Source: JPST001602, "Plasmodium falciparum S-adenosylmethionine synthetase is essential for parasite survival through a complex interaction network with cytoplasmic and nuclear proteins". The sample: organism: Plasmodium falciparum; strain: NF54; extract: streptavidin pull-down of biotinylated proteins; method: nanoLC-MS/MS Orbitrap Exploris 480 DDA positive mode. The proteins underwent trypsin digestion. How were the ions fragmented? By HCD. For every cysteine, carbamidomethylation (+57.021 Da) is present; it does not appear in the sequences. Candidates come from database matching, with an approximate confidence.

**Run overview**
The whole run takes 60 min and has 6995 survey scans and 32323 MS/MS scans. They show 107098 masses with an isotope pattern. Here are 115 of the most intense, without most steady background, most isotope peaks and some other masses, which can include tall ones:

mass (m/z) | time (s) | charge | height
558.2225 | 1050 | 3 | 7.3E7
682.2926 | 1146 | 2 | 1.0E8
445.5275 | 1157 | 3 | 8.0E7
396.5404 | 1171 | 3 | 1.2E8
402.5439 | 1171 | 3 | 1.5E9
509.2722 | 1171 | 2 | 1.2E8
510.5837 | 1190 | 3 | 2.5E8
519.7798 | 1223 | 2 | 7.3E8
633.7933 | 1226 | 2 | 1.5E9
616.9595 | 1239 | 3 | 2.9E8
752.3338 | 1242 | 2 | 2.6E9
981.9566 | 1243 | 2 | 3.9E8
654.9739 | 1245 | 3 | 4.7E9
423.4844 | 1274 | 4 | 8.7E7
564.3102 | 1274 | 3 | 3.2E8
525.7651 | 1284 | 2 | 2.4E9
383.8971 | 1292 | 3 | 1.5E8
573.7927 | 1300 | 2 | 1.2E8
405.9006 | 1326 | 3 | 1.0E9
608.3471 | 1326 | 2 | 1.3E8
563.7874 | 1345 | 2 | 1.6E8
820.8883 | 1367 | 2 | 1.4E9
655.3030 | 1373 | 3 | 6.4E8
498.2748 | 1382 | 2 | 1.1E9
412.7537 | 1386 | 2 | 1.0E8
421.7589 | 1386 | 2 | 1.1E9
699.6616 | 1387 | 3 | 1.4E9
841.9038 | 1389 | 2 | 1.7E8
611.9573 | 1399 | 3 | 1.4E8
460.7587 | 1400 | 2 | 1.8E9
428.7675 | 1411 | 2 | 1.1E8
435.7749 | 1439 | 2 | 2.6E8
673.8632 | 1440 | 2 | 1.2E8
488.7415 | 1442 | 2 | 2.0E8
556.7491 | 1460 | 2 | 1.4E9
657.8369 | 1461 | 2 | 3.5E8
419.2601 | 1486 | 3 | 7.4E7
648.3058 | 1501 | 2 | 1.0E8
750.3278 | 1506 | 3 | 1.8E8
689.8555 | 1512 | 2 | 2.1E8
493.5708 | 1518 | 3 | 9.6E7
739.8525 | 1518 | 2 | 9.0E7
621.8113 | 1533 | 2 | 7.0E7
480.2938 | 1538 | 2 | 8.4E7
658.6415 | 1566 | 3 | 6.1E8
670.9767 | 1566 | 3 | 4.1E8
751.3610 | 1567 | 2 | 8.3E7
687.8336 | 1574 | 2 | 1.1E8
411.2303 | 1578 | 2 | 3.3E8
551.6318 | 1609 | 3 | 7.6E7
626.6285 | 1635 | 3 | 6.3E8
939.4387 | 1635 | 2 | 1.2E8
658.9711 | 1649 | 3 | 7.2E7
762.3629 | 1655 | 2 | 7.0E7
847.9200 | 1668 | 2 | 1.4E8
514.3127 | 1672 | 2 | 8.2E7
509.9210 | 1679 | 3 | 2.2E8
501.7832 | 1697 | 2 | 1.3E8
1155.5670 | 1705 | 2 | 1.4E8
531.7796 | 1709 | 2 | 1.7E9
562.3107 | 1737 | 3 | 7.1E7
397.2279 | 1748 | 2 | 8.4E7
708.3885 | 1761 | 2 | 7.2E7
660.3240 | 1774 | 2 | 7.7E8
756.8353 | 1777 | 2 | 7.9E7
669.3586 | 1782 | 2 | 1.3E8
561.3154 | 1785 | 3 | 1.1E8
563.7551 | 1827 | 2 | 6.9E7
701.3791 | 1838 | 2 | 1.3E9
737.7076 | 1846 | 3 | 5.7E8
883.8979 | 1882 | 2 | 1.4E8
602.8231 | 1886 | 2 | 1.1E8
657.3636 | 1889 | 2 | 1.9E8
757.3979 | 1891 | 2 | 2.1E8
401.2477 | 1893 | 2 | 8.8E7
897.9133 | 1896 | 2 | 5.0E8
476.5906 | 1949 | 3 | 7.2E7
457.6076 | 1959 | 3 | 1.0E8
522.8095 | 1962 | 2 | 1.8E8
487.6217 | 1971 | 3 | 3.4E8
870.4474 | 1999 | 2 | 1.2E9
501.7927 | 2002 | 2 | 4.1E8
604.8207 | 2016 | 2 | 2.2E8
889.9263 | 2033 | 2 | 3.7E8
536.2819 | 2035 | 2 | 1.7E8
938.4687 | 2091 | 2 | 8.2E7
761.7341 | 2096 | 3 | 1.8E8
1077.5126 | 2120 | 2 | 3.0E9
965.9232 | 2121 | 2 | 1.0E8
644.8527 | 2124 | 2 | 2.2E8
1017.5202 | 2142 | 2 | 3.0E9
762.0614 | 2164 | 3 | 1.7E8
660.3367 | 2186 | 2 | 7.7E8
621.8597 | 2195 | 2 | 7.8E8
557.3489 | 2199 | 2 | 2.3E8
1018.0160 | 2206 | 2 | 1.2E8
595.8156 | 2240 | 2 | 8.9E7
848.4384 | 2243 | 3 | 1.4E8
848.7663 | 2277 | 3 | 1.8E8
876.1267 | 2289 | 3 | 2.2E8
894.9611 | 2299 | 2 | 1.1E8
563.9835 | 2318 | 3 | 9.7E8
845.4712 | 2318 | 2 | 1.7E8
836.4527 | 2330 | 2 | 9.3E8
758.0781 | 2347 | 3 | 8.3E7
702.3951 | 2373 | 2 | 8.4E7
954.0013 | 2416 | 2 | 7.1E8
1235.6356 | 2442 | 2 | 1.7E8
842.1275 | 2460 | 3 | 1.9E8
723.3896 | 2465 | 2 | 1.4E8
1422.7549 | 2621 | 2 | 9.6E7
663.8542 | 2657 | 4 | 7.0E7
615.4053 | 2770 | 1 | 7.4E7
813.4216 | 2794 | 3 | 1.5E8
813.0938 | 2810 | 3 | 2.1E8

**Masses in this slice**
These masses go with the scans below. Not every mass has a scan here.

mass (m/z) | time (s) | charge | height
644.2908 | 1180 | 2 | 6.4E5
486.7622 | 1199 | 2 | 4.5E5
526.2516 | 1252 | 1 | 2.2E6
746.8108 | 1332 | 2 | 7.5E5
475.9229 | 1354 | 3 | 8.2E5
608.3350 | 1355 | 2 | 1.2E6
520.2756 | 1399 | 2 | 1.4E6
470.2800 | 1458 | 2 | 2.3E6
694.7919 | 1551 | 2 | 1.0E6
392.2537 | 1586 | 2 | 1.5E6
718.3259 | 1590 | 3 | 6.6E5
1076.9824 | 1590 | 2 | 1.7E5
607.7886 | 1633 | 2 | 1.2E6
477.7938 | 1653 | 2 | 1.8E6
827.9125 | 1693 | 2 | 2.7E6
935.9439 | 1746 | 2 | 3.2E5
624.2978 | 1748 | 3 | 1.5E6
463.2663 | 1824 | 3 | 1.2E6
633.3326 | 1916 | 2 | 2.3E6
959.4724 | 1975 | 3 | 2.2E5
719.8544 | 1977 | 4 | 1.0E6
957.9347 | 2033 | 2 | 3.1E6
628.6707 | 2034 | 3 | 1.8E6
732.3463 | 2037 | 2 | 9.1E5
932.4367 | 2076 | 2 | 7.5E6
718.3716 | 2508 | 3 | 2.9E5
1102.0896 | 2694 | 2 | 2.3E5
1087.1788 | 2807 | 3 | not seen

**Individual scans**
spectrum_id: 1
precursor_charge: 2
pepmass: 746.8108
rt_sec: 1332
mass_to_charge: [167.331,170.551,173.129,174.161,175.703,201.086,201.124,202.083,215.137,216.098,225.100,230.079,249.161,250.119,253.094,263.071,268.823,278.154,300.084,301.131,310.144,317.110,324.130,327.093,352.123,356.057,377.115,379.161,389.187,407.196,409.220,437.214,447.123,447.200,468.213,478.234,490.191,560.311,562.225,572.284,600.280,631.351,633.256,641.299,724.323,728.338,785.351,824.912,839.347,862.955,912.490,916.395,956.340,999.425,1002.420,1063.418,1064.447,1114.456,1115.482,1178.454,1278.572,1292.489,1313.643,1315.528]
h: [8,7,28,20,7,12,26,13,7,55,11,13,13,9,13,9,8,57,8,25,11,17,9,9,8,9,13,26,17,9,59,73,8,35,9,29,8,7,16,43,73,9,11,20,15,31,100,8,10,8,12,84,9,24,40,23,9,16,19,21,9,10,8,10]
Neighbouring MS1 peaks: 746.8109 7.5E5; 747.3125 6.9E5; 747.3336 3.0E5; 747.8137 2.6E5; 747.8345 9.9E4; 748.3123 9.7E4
Assigned peaks: 173.129 -> a2; 201.124 -> b2; 278.154 -> y2; 317.110 -> internal SND; 377.115 -> internal NDM[+15.9949]; 379.161 -> internal GSYA; 389.187 -> y3-H2O; 407.196 -> y3; 478.234 -> y4; 641.299 -> y5; 728.338 -> y6; 785.351 -> y7; 916.395 -> y8; 999.425 -> y9-CH4SO; 1063.418 -> y9; 1114.456 -> y10-CH4SO; 1178.454 -> y10; 1292.489 -> y11; 1315.528 -> y12-CH4SO
Candidate sequences:
- LSNDM[+15.9949]MGSYAEMK - very high, 98%

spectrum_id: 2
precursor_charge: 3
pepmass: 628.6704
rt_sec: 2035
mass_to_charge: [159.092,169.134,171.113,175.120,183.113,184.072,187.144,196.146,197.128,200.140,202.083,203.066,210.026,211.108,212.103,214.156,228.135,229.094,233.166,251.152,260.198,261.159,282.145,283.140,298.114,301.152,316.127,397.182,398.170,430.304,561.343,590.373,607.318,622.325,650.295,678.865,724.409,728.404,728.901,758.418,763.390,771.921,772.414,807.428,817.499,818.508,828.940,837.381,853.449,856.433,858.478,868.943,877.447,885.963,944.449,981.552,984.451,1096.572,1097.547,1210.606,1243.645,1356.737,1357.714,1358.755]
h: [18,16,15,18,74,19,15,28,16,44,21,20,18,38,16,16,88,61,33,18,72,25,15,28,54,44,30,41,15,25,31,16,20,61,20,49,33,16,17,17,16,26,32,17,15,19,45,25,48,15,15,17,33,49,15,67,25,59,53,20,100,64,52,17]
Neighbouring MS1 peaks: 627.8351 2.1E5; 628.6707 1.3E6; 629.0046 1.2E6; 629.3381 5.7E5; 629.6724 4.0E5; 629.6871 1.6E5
Assigned peaks: 171.113 -> internal GL; 184.072 -> internal NS-H2O; 187.144 -> y3++; 200.140 -> a2; 202.083 -> internal NS; 211.108 -> b2-NH3; 228.135 -> b2; 229.094 -> internal NN; 233.166 -> internal IF-CO; 260.198 -> y2; 261.159 -> internal IF; 283.140 -> internal NSV-H2O; 298.114 -> internal NNS-H2O; 301.152 -> internal NSV; 316.127 -> internal NNS; 430.304 -> y4; 561.343 -> y5; 622.325 -> y10++; 678.865 -> y11++; 724.409 -> y6; 728.404 -> y12++; 728.901 -> y12++ M+1; 771.921 -> y13++; 828.940 -> y14++; 853.449 -> y7; 877.447 -> y15-NH3++; 885.963 -> y15++; 981.552 -> y8; 1096.572 -> y9; 1243.645 -> y10; 1356.737 -> y11
Candidate sequences:
- INNSVIFDKEYMGLIK - very high, 99%

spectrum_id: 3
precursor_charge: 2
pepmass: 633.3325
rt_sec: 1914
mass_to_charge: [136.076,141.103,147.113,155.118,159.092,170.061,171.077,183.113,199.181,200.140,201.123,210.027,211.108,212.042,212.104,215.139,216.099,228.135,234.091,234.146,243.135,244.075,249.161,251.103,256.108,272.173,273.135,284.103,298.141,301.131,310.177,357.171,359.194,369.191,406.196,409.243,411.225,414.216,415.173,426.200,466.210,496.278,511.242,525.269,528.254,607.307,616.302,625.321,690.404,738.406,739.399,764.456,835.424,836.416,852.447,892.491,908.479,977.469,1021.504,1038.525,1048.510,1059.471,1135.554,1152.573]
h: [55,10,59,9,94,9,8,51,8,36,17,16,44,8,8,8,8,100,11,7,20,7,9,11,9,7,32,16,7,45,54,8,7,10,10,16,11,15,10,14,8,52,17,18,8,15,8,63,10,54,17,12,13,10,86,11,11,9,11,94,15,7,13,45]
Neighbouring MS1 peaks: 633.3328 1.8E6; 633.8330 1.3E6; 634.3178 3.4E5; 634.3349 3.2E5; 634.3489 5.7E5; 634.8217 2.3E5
Assigned peaks: 136.076 -> immonium Y; 147.113 -> y1; 159.092 -> immonium W; 200.140 -> a2; 211.108 -> b2-NH3; 215.139 -> internal IE-CO; 228.135 -> b2; 243.135 -> internal IE; 273.135 -> internal NW-CO; 301.131 -> internal NW; 310.177 -> y2; 409.243 -> y3; 414.216 -> b3; 415.173 -> internal NWN; 496.278 -> y4; 528.254 -> b4; 607.307 -> y5-H2O; 625.321 -> y5; 738.406 -> y6; 835.424 -> y7-NH3; 852.447 -> y7; 1021.504 -> y8-NH3; 1038.525 -> y8; 1135.554 -> y9-NH3; 1152.573 -> y9
Candidate sequences:
- INWNIESVYK - very high, 99%

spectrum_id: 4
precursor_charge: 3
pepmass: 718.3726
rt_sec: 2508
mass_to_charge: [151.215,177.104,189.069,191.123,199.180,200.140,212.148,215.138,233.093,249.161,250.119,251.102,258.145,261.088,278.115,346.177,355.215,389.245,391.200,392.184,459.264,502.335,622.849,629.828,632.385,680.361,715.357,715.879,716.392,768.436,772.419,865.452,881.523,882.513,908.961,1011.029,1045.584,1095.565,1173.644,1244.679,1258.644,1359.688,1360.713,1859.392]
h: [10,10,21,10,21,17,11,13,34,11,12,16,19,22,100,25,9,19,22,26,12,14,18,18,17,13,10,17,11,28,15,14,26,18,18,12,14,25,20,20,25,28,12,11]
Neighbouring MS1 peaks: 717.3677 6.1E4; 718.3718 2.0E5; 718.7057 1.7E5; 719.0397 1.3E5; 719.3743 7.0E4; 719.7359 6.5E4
Assigned peaks: 250.119 -> a2; 258.145 -> y2-H2O; 261.088 -> b2-NH3; 278.115 -> b2; 389.245 -> y3; 391.200 -> b3; 392.184 -> internal LDY; 502.335 -> y4; 629.828 -> y10++; 1258.644 -> y10
Candidate sequences:
- YNLLDYIYNNHDILLEK - high, 90%

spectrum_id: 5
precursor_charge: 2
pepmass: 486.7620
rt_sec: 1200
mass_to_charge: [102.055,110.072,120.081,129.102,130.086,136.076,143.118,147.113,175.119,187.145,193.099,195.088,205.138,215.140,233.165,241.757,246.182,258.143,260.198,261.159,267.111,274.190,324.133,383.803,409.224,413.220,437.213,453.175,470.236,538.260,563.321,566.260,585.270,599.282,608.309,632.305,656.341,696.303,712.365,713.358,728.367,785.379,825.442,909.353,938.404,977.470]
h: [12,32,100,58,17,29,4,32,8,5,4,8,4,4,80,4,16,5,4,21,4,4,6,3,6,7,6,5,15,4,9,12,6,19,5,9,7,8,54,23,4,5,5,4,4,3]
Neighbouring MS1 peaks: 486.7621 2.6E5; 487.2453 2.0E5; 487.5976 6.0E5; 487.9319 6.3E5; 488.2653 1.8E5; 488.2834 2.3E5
Assigned peaks: 102.055 -> immonium E; 110.072 -> immonium H; 120.081 -> immonium F; 129.102 -> y1-H2O; 130.086 -> y1-NH3; 147.113 -> y1; 195.088 -> internal GH; 233.165 -> a2; 258.143 -> y2-H2O; 261.159 -> b2; 267.111 -> internal HE; 324.133 -> internal EGH; 413.220 -> y3; 437.213 -> internal LEGH; 453.175 -> internal EGHE; 470.236 -> y4; 599.282 -> y5; 712.365 -> y6; 825.442 -> y7
Candidate sequences:
- FILEGHEK - very high, 99%

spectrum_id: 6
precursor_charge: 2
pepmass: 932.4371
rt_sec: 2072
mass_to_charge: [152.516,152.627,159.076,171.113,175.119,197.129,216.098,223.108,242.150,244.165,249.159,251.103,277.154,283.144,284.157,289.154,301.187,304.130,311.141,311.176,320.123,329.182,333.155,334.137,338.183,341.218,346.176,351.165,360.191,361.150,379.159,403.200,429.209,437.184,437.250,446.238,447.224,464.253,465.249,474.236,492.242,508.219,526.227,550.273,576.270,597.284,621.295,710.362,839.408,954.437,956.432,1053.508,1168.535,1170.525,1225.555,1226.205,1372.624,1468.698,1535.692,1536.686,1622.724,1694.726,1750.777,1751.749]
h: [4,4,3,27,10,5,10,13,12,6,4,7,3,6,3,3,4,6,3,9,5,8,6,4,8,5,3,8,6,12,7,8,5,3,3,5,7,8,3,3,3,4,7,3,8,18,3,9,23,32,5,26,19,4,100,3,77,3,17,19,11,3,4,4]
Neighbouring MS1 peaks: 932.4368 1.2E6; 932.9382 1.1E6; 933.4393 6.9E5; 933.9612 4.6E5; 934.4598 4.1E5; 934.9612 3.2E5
Assigned peaks: 159.076 -> internal AS; 171.113 -> b2; 175.119 -> y1; 216.098 -> internal GAS; 223.108 -> internal SY-CO; 242.150 -> b3; 251.103 -> internal SY; 283.144 -> internal YF-CO; 301.187 -> a4; 311.141 -> internal YF; 311.176 -> b4-H2O; 320.123 -> internal FGD; 329.182 -> b4; 338.183 -> y2; 379.159 -> internal GASY; 437.250 -> y3; 464.253 -> a5; 474.236 -> b5-H2O; 492.242 -> b5; 597.284 -> y4; 710.362 -> y5; 839.408 -> y6; 954.437 -> y7; 1053.508 -> y8; 1168.535 -> y9; 1225.555 -> y10; 1372.624 -> y11; 1535.692 -> y12; 1536.686 -> y12 M+1; 1622.724 -> y13; 1750.777 -> y15
Candidate sequences:
- IGASYFGDVDEICVYR - very high, 99%

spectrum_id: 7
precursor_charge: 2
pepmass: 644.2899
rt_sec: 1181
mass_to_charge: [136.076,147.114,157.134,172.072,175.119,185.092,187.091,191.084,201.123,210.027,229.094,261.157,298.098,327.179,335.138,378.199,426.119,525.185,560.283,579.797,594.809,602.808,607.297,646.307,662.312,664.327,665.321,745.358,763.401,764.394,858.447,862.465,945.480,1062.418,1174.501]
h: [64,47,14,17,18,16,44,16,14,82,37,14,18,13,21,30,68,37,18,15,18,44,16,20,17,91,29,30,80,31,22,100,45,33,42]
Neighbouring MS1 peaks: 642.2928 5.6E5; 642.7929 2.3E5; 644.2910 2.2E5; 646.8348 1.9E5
Assigned peaks: 136.076 -> immonium Y; 147.114 -> y1; 261.157 -> y2; 525.185 -> b4; 763.401 -> y6
Candidate sequences:
- CYSNIPYENK - very low, 25%
- something else - moderate, 75%

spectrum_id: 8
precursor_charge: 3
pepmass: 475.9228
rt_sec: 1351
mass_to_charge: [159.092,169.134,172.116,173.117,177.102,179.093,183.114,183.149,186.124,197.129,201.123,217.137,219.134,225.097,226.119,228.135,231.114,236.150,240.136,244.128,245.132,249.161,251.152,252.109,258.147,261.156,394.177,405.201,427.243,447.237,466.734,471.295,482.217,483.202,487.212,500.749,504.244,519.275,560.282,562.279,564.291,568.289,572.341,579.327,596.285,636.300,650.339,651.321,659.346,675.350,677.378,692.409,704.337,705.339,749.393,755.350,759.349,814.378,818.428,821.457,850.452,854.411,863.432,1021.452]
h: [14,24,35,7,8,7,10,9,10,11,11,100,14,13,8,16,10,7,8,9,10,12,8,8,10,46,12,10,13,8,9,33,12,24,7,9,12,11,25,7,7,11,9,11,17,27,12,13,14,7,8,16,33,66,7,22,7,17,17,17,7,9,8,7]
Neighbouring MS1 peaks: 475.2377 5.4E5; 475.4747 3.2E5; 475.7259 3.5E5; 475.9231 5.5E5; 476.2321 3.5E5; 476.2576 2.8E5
Assigned peaks: 228.135 -> b2; 244.128 -> y2-H2O; 500.749 -> y8++; 636.300 -> y5; 677.378 -> b6; 749.393 -> y6; 863.432 -> y7
Candidate sequences:
- INVVHNIPYNDK - high, 90%

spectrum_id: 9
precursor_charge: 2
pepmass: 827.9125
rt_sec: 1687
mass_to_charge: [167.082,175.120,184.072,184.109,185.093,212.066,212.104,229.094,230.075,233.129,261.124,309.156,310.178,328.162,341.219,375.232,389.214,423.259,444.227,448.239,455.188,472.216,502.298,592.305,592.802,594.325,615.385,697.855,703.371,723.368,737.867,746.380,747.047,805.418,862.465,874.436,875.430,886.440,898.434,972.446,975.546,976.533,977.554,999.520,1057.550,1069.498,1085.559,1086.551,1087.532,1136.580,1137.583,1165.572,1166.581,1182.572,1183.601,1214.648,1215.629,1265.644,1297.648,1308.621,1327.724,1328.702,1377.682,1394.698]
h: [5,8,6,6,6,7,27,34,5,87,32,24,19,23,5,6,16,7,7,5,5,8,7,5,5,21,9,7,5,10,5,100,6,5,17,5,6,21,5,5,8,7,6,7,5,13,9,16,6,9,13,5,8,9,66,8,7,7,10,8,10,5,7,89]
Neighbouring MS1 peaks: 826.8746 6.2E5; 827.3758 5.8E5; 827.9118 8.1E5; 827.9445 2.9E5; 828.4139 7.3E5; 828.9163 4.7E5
Assigned peaks: 167.082 -> internal PS-H2O; 184.109 -> internal PN-CO; 185.093 -> internal PS; 212.104 -> internal PN; 233.129 -> a2; 261.124 -> b2; 309.156 -> internal PPN; 310.178 -> y2; 423.259 -> y3; 444.227 -> a4; 455.188 -> b4-NH3; 472.216 -> b4; 592.305 -> y10++; 592.802 -> y10++ M+1; 594.325 -> y5; 697.855 -> y12++; 723.368 -> y6; 737.867 -> y13-NH3++; 746.380 -> y13++; 886.440 -> y7; 999.520 -> y8; 1086.551 -> y9; 1166.581 -> y10-NH3; 1183.601 -> y10; 1297.648 -> y11; 1377.682 -> y12-NH3; 1394.698 -> y12
Candidate sequences:
- YPPNPSLYEGNLYK - very high, 99%

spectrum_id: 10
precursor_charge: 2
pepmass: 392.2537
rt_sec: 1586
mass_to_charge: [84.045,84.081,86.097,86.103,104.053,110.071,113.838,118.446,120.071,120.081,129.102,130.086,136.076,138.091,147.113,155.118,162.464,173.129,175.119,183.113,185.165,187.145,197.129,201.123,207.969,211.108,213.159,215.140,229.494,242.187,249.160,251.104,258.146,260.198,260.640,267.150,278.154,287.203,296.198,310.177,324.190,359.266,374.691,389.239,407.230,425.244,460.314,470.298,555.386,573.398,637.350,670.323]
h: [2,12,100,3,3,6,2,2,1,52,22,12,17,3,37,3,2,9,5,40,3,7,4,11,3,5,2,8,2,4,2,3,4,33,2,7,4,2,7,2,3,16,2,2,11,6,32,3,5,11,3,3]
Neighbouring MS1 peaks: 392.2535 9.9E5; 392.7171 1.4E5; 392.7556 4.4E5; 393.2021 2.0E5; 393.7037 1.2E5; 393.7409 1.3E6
Assigned peaks: 84.045 -> a1; 84.081 -> immonium K-NH3; 86.097 -> immonium L/I; 129.102 -> y1-H2O; 130.086 -> y1-NH3; 147.113 -> y1; 173.129 -> internal LS-CO; 183.113 -> a2; 185.165 -> internal VL-CO; 201.123 -> internal LS; 211.108 -> b2; 213.159 -> internal VL; 242.187 -> y2-H2O; 260.198 -> y2; 287.203 -> y5++; 296.198 -> a3; 324.190 -> b3; 460.314 -> y4; 555.386 -> y5-H2O; 573.398 -> y5
Candidate sequences:
- [-17.0265]-QVLLSIK - moderate, 80%
- something else - very low, 20%

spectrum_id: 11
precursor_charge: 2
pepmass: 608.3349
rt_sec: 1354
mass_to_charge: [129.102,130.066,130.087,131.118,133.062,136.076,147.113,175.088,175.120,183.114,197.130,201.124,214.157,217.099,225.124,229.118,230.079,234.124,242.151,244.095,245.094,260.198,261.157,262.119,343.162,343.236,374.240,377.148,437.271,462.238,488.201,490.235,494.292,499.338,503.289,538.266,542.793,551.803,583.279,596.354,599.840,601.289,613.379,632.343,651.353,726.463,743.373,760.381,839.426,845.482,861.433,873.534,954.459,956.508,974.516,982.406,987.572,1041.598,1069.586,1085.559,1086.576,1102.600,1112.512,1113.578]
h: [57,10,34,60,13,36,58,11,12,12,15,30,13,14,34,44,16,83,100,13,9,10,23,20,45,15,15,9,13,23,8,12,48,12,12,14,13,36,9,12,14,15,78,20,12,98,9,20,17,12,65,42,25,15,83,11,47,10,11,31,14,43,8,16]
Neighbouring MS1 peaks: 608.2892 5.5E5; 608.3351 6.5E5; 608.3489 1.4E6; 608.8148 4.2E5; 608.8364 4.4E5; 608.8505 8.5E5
Assigned peaks: 129.102 -> y1-H2O; 130.087 -> y1-NH3; 147.113 -> y1; 214.157 -> a2; 225.124 -> b2-NH3; 242.151 -> b2; 261.157 -> y2; 374.240 -> y3; 488.201 -> internal TQEE; 503.289 -> y4; 760.381 -> y6; 861.433 -> y7; 956.508 -> y8-H2O; 974.516 -> y8; 1085.559 -> y9-NH3
Candidate sequences:
- LQITQEELNK - very high, 99%
Probable second peptide in the scan: LDNFINRPVK, 2+, precursor 608.35. Ions: 229.118 -> b2; 343.162 -> b3; 343.236 -> y3; 499.338 -> y4; 613.379 -> y5; 726.463 -> y6; 873.534 -> y7; 987.572 -> y8; 1069.586 -> b9; 1102.600 -> y9

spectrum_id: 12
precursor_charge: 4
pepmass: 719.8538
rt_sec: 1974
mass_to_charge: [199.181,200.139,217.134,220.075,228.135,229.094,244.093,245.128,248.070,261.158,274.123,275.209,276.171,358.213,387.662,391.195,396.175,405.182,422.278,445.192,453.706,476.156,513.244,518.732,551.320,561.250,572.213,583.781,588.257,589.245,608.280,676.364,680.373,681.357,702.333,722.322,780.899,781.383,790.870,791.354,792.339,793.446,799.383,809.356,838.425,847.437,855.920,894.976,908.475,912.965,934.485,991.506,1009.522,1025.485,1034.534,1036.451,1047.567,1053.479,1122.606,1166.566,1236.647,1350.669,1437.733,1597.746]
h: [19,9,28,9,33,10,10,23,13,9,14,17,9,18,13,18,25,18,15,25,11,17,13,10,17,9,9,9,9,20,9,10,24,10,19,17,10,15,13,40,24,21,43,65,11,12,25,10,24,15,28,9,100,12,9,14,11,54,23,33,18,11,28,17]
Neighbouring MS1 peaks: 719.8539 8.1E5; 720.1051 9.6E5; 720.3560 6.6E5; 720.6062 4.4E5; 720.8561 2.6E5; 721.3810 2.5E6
Assigned peaks: 200.139 -> internal NI-CO; 217.134 -> internal PF-CO; 220.075 -> internal CS-CO; 228.135 -> internal NI; 229.094 -> internal NN; 244.093 -> b2; 245.128 -> internal PF; 248.070 -> internal CS; 261.158 -> internal FL; 274.123 -> internal IC; 275.209 -> y2; 276.171 -> internal FK; 358.213 -> internal PFL; 396.175 -> b7-H2O++; 405.182 -> b7++; 422.278 -> y3; 445.192 -> b8-NH3++; 453.706 -> b8++; 476.156 -> internal CSNN; 518.732 -> b9-NH3++; 551.320 -> y4; 583.781 -> b10++; 608.280 -> b5; 680.373 -> y5; 722.322 -> b6; 790.870 -> y13-NH3++; 791.354 -> b7-H2O; 792.339 -> b7-NH3; 793.446 -> y6; 799.383 -> y13++; 809.356 -> b7; 855.920 -> y14++; 908.475 -> y7; 991.506 -> y8-H2O; 1009.522 -> y8; 1025.485 -> a9; 1034.534 -> y17++; 1036.451 -> b9-NH3; 1053.479 -> b9; 1122.606 -> y9; 1166.566 -> b10; 1236.647 -> y10; 1437.733 -> y12; 1597.746 -> y13
Candidate sequences:
- NELHNNSPFLICSNNITDIEEFKK - very high, 99%

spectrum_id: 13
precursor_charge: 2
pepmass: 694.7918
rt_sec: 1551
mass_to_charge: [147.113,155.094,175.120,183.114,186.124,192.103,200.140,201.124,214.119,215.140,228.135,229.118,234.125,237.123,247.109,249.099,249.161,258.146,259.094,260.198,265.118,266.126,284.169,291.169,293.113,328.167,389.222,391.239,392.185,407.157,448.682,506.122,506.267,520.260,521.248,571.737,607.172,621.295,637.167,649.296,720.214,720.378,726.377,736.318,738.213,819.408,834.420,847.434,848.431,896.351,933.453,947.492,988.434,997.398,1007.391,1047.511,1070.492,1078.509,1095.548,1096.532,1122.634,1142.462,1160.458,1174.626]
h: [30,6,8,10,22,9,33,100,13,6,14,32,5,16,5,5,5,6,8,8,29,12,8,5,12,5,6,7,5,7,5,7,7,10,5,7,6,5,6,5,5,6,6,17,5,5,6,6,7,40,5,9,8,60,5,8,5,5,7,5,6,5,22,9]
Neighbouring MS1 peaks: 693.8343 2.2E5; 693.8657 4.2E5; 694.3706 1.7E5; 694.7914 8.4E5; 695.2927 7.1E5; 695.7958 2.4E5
Assigned peaks: 147.113 -> y1; 201.124 -> a2; 229.118 -> b2; 237.123 -> internal YT-CO; 247.109 -> internal YT-H2O; 260.198 -> y2; 265.118 -> internal YT; 391.239 -> y3; 392.185 -> b3; 448.682 -> y7++; 506.122 -> internal CDDD; 506.267 -> y4; 571.737 -> y9-H2O++; 621.295 -> y5; 736.318 -> y6; 896.351 -> y7; 997.398 -> y8; 1142.462 -> y9-H2O; 1160.458 -> y9
Candidate sequences:
- DLYTCDDDMIK - very high, 99%

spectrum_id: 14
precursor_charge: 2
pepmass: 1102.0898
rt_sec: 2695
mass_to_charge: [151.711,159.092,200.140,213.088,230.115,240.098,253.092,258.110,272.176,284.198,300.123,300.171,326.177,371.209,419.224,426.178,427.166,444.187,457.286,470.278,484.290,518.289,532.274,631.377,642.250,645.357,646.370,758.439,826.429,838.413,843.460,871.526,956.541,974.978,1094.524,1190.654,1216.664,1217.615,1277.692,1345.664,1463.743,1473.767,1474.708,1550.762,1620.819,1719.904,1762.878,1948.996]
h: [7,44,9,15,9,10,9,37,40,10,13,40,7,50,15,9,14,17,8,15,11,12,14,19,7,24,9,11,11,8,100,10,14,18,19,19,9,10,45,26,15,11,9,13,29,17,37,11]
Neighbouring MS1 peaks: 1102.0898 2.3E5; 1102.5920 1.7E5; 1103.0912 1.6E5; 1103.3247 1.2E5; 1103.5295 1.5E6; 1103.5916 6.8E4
Assigned peaks: 159.092 -> immonium W; 272.176 -> a2; 284.198 -> internal ALV; 300.171 -> b2; 371.209 -> b3; 484.290 -> b4; 532.274 -> y4; 645.357 -> y5; 758.439 -> y6; 871.526 -> y7; 1216.664 -> y10; 1345.664 -> y11; 1473.767 -> y12; 1620.819 -> y13; 1719.904 -> y14
Candidate sequences:
- WIALVFQEDTEILLQEQK - very high, 99%

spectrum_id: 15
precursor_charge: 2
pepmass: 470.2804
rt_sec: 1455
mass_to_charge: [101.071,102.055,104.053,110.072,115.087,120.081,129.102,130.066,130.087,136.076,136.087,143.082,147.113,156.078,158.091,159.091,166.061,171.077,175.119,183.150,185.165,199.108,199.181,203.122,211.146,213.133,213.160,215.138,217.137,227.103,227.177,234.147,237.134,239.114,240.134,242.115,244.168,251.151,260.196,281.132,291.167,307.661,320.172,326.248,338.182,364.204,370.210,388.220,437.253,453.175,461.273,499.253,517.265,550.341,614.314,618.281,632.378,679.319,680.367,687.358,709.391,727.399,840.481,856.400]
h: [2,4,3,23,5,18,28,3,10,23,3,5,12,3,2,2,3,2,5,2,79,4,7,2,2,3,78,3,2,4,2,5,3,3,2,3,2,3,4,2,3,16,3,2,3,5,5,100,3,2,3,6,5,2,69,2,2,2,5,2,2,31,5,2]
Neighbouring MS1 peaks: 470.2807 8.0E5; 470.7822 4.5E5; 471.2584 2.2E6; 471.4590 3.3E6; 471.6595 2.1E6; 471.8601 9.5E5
Assigned peaks: 102.055 -> immonium E; 129.102 -> y1-H2O; 130.087 -> y1-NH3; 147.113 -> y1; 183.150 -> internal LP-CO; 185.165 -> a2; 199.108 -> internal PE-CO; 199.181 -> internal LL-CO; 211.146 -> internal LP; 213.160 -> b2; 227.103 -> internal PE; 227.177 -> internal LL; 234.147 -> y2; 242.115 -> internal PGS; 291.167 -> y3; 307.661 -> y6++; 326.248 -> b3; 364.204 -> y7++; 370.210 -> y4-H2O; 388.220 -> y4; 461.273 -> prec-H2O++; 499.253 -> y5-H2O; 517.265 -> y5; 614.314 -> y6; 709.391 -> y7-H2O; 727.399 -> y7; 840.481 -> y8
Candidate sequences:
- VLLPEPGSK - very high, 99%

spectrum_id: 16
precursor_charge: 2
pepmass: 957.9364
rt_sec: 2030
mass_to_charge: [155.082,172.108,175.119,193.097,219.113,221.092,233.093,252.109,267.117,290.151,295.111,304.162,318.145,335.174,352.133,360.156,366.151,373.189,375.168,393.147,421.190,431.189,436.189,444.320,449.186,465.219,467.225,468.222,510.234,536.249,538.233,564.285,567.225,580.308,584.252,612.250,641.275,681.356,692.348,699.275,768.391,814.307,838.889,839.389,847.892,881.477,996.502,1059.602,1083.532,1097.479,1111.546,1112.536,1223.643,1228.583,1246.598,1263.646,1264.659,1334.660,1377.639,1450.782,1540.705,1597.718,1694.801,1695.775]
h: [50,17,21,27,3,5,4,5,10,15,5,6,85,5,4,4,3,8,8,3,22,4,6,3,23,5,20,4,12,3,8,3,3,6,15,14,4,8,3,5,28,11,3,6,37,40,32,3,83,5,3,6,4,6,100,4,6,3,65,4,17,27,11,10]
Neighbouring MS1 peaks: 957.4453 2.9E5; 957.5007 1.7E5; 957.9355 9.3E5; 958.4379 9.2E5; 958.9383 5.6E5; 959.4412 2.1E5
Assigned peaks: 155.082 -> internal PG; 175.119 -> y1; 193.097 -> a2; 221.092 -> b2; 267.117 -> internal YM-CO; 290.151 -> a3; 295.111 -> internal YM; 304.162 -> y2; 318.145 -> b3; 352.133 -> internal GYM; 375.168 -> b4; 449.186 -> internal PGYM; 467.225 -> y3; 510.234 -> a5; 538.233 -> b5; 580.308 -> y4; 612.250 -> internal PGYMY; 681.356 -> y5; 768.391 -> y6; 838.889 -> y14-H2O++; 839.389 -> y14-H2O++ M+1; 847.892 -> y14++; 881.477 -> y7; 996.502 -> y8; 1083.532 -> y9; 1228.583 -> y10-H2O; 1246.598 -> y10; 1377.639 -> y11; 1540.705 -> y12; 1597.718 -> y13
Candidate sequences:
- GYPGYMYSDLSTIYER - very high, 99%

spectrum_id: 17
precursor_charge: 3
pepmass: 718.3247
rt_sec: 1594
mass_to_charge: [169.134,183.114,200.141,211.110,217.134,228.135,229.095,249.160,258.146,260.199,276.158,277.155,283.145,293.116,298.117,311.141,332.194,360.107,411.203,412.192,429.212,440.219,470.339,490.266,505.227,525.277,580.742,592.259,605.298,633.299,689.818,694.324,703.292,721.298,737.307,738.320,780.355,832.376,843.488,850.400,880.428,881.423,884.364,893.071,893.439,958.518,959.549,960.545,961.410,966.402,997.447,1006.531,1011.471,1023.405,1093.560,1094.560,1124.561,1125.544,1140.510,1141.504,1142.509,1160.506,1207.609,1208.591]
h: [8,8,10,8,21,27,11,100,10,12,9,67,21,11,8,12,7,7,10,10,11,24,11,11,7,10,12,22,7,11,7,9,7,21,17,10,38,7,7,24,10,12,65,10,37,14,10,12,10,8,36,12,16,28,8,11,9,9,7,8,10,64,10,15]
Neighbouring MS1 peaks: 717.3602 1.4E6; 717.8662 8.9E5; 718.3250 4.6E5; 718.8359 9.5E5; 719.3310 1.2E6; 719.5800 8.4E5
Assigned peaks: 260.199 -> y2; 737.307 -> b6; 850.400 -> b7; 880.428 -> y7; 1011.471 -> y8; 1140.510 -> y9; 1141.504 -> y9 M+1; 1142.509 -> b9
Candidate sequences:
- KQDSYDIYEMNNDYNIK - high, 90%

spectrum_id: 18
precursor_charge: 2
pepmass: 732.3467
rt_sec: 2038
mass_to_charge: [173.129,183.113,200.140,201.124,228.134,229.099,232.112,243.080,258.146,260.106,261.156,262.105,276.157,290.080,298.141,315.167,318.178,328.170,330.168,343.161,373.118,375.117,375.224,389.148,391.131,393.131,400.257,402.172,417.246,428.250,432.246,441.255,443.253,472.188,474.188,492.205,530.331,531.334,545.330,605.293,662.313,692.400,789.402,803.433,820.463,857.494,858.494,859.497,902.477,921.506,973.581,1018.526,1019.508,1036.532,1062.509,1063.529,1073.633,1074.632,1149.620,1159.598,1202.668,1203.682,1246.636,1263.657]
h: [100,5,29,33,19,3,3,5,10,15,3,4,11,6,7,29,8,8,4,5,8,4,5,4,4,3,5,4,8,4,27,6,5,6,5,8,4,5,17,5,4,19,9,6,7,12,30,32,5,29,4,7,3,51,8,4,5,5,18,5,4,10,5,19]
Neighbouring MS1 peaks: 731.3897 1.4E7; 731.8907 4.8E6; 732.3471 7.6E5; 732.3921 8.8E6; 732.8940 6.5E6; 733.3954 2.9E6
Assigned peaks: 402.172 -> b3; 789.402 -> y6; 902.477 -> y7; 1062.509 -> y8
Candidate sequences:
- [+42.0106]-MDICISHLYNR - low, 55%
- something else - low, 45%

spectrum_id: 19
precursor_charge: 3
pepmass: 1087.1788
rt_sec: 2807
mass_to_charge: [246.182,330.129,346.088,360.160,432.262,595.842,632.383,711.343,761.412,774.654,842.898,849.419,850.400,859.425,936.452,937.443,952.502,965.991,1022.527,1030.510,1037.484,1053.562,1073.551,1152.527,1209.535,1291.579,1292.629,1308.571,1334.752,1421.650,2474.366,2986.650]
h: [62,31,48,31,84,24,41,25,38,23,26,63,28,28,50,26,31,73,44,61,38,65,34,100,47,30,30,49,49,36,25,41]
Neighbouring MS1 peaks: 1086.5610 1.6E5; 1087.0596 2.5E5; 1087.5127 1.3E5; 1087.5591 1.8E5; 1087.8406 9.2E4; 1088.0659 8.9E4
Assigned peaks: 330.129 -> internal VDD; 360.160 -> b3; 711.343 -> b7-H2O; 849.419 -> y8; 936.452 -> y9; 1037.484 -> y10; 1152.527 -> y11; 1308.571 -> b12; 1421.650 -> b13
Candidate sequences:
- MDLVGNVYDSDVIIVDDMIDTSGTLCEAAK - low, 60%
- something else - low, 40%

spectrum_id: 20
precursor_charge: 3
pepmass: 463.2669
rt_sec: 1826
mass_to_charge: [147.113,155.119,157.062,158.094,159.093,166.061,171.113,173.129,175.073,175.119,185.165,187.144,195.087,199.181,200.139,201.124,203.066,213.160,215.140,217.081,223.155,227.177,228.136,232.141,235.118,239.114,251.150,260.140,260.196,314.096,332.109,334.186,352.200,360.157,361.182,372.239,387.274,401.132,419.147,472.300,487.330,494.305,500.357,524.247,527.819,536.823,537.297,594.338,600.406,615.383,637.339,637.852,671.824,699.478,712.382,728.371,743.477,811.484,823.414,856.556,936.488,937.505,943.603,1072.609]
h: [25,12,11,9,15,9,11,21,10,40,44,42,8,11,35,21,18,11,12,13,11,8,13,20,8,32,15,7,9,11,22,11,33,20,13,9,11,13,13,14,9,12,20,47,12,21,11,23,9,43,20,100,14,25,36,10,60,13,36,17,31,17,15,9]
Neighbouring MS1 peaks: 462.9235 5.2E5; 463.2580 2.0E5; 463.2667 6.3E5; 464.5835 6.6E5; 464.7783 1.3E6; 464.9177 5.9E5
Assigned peaks: 158.094 -> y1-NH3; 173.129 -> a2; 175.119 -> y1; 201.124 -> b2; 332.109 -> internal SDE; 372.239 -> y6++; 387.274 -> y3; 472.300 -> y8++; 500.357 -> y4; 527.819 -> y9-H2O++; 536.823 -> y9++; 594.338 -> y10++; 615.383 -> y5; 637.852 -> y11++; 743.477 -> y6; 856.556 -> y7; 943.603 -> y8
Candidate sequences:
- LSDESIKDILVR - very high, 99%

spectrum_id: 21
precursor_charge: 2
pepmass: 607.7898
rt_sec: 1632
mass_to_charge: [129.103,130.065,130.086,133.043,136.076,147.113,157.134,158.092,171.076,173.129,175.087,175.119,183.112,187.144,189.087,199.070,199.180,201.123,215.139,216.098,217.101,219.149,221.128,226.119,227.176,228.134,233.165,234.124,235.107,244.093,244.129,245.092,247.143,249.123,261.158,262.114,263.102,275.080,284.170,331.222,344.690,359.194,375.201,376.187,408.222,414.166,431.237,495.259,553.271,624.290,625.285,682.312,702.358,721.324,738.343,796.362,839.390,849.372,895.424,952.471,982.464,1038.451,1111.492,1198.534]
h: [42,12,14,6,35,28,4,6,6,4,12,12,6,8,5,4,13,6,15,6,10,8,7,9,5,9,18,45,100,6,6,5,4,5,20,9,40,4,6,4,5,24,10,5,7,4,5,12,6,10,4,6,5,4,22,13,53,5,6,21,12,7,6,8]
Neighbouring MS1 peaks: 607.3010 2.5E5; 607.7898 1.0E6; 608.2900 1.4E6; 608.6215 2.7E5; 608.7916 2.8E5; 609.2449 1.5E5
Assigned peaks: 129.103 -> y1-H2O; 130.086 -> y1-NH3; 147.113 -> y1; 187.144 -> internal LT-CO; 215.139 -> internal LT; 216.098 -> internal TN; 235.107 -> a2; 244.093 -> internal NE; 244.129 -> y2-NH3; 245.092 -> b2-H2O; 261.158 -> y2; 263.102 -> b2; 376.187 -> b3; 408.222 -> y3; 495.259 -> y4; 624.290 -> y5; 721.324 -> y6-NH3; 738.343 -> y6; 839.390 -> y7; 952.471 -> y8
Candidate sequences:
- DFLTNESFNK - very high, 99%

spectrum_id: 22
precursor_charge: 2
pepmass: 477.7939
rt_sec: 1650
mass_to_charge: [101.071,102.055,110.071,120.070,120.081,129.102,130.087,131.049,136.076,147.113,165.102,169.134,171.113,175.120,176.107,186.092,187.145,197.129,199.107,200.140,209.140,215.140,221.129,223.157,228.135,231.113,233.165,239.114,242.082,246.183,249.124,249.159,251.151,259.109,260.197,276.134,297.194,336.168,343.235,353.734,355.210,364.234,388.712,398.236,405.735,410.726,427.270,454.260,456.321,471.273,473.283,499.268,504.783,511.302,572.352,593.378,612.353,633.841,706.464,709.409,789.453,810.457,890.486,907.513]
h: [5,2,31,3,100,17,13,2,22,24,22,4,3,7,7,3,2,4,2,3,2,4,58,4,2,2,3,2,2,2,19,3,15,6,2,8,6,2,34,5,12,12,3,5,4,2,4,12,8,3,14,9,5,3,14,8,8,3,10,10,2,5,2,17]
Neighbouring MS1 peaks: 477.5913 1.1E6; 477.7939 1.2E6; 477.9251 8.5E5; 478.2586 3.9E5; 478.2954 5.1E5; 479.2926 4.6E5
Assigned peaks: 110.071 -> immonium H; 120.081 -> immonium F; 129.102 -> y1-H2O; 130.087 -> y1-NH3; 147.113 -> y1; 169.134 -> internal PV-CO; 197.129 -> internal PV; 221.129 -> a2; 223.157 -> internal IH-CO; 231.113 -> b2-H2O; 246.183 -> y2; 249.124 -> b2; 251.151 -> internal IH; 297.194 -> y5++; 343.235 -> y3; 353.734 -> y6++; 355.210 -> b6++; 364.234 -> internal IHI; 427.270 -> y7++; 456.321 -> y4; 471.273 -> a4; 499.268 -> b4; 511.302 -> internal FIHI; 593.378 -> y5; 612.353 -> b5; 706.464 -> y6; 709.409 -> b6
Candidate sequences:
- TFIHIPVK - very high, 99%
Probable second peptide in the scan: FQFTPTHVGLQR, 3+, precursor 477.59. Ions: 175.120 -> y1; 276.134 -> b2; 473.283 -> y4; 572.352 -> y5; 810.457 -> y7; 907.513 -> y8

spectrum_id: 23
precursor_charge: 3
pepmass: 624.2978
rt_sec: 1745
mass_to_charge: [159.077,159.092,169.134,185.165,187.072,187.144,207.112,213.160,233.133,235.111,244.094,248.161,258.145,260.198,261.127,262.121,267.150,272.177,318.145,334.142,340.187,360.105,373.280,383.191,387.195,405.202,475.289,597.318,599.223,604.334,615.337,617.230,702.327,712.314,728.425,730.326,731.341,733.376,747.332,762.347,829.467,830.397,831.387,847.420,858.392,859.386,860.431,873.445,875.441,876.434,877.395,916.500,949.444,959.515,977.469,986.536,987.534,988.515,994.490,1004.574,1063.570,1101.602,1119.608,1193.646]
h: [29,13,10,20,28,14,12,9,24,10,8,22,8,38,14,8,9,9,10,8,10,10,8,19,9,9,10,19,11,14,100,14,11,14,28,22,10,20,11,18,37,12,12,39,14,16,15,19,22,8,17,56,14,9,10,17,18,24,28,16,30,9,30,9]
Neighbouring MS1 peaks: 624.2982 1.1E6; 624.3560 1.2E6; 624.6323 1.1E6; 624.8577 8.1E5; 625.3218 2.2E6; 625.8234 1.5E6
Assigned peaks: 248.161 -> y2; 258.145 -> b2; 360.105 -> internal DED; 475.289 -> y4; 599.223 -> b5-H2O; 604.334 -> y5; 702.327 -> a6; 712.314 -> b6-H2O; 730.326 -> b6; 733.376 -> y6; 830.397 -> y7-NH3; 847.420 -> y7; 859.386 -> b7-H2O; 877.395 -> b7; 977.469 -> y8-NH3; 994.490 -> y8
Candidate sequences:
- EKDEDLFFNEENITK - very high, 99%

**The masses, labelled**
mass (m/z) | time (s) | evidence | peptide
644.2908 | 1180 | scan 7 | CYSNIPYENK (only a guess)
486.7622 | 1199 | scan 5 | FILEGHEK
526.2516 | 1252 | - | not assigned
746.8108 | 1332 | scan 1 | LSNDM[+15.9949]MGSYAEMK
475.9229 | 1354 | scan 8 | INVVHNIPYNDK
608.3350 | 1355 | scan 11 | LQITQEELNK
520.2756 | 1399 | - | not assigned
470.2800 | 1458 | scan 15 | VLLPEPGSK
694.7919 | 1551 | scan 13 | DLYTCDDDMIK
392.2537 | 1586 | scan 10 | [-17.0265]-QVLLSIK (uncertain)
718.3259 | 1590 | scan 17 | KQDSYDIYEMNNDYNIK
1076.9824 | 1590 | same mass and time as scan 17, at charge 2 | KQDSYDIYEMNNDYNIK
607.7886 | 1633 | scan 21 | DFLTNESFNK
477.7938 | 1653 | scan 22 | TFIHIPVK
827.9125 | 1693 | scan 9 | YPPNPSLYEGNLYK
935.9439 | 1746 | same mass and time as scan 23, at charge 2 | EKDEDLFFNEENITK
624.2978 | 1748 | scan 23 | EKDEDLFFNEENITK
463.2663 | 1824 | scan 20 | LSDESIKDILVR
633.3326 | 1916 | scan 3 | INWNIESVYK
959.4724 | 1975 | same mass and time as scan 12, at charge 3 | NELHNNSPFLICSNNITDIEEFKK
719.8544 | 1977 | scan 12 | NELHNNSPFLICSNNITDIEEFKK
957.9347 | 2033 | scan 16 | GYPGYMYSDLSTIYER
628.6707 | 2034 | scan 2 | INNSVIFDKEYMGLIK
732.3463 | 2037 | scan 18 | [+42.0106]-MDICISHLYNR (uncertain)
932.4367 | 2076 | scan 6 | IGASYFGDVDEICVYR
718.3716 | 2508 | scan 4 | YNLLDYIYNNHDILLEK
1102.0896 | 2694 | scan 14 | WIALVFQEDTEILLQEQK
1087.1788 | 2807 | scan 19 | MDLVGNVYDSDVIIVDDMIDTSGTLCEAAK (uncertain)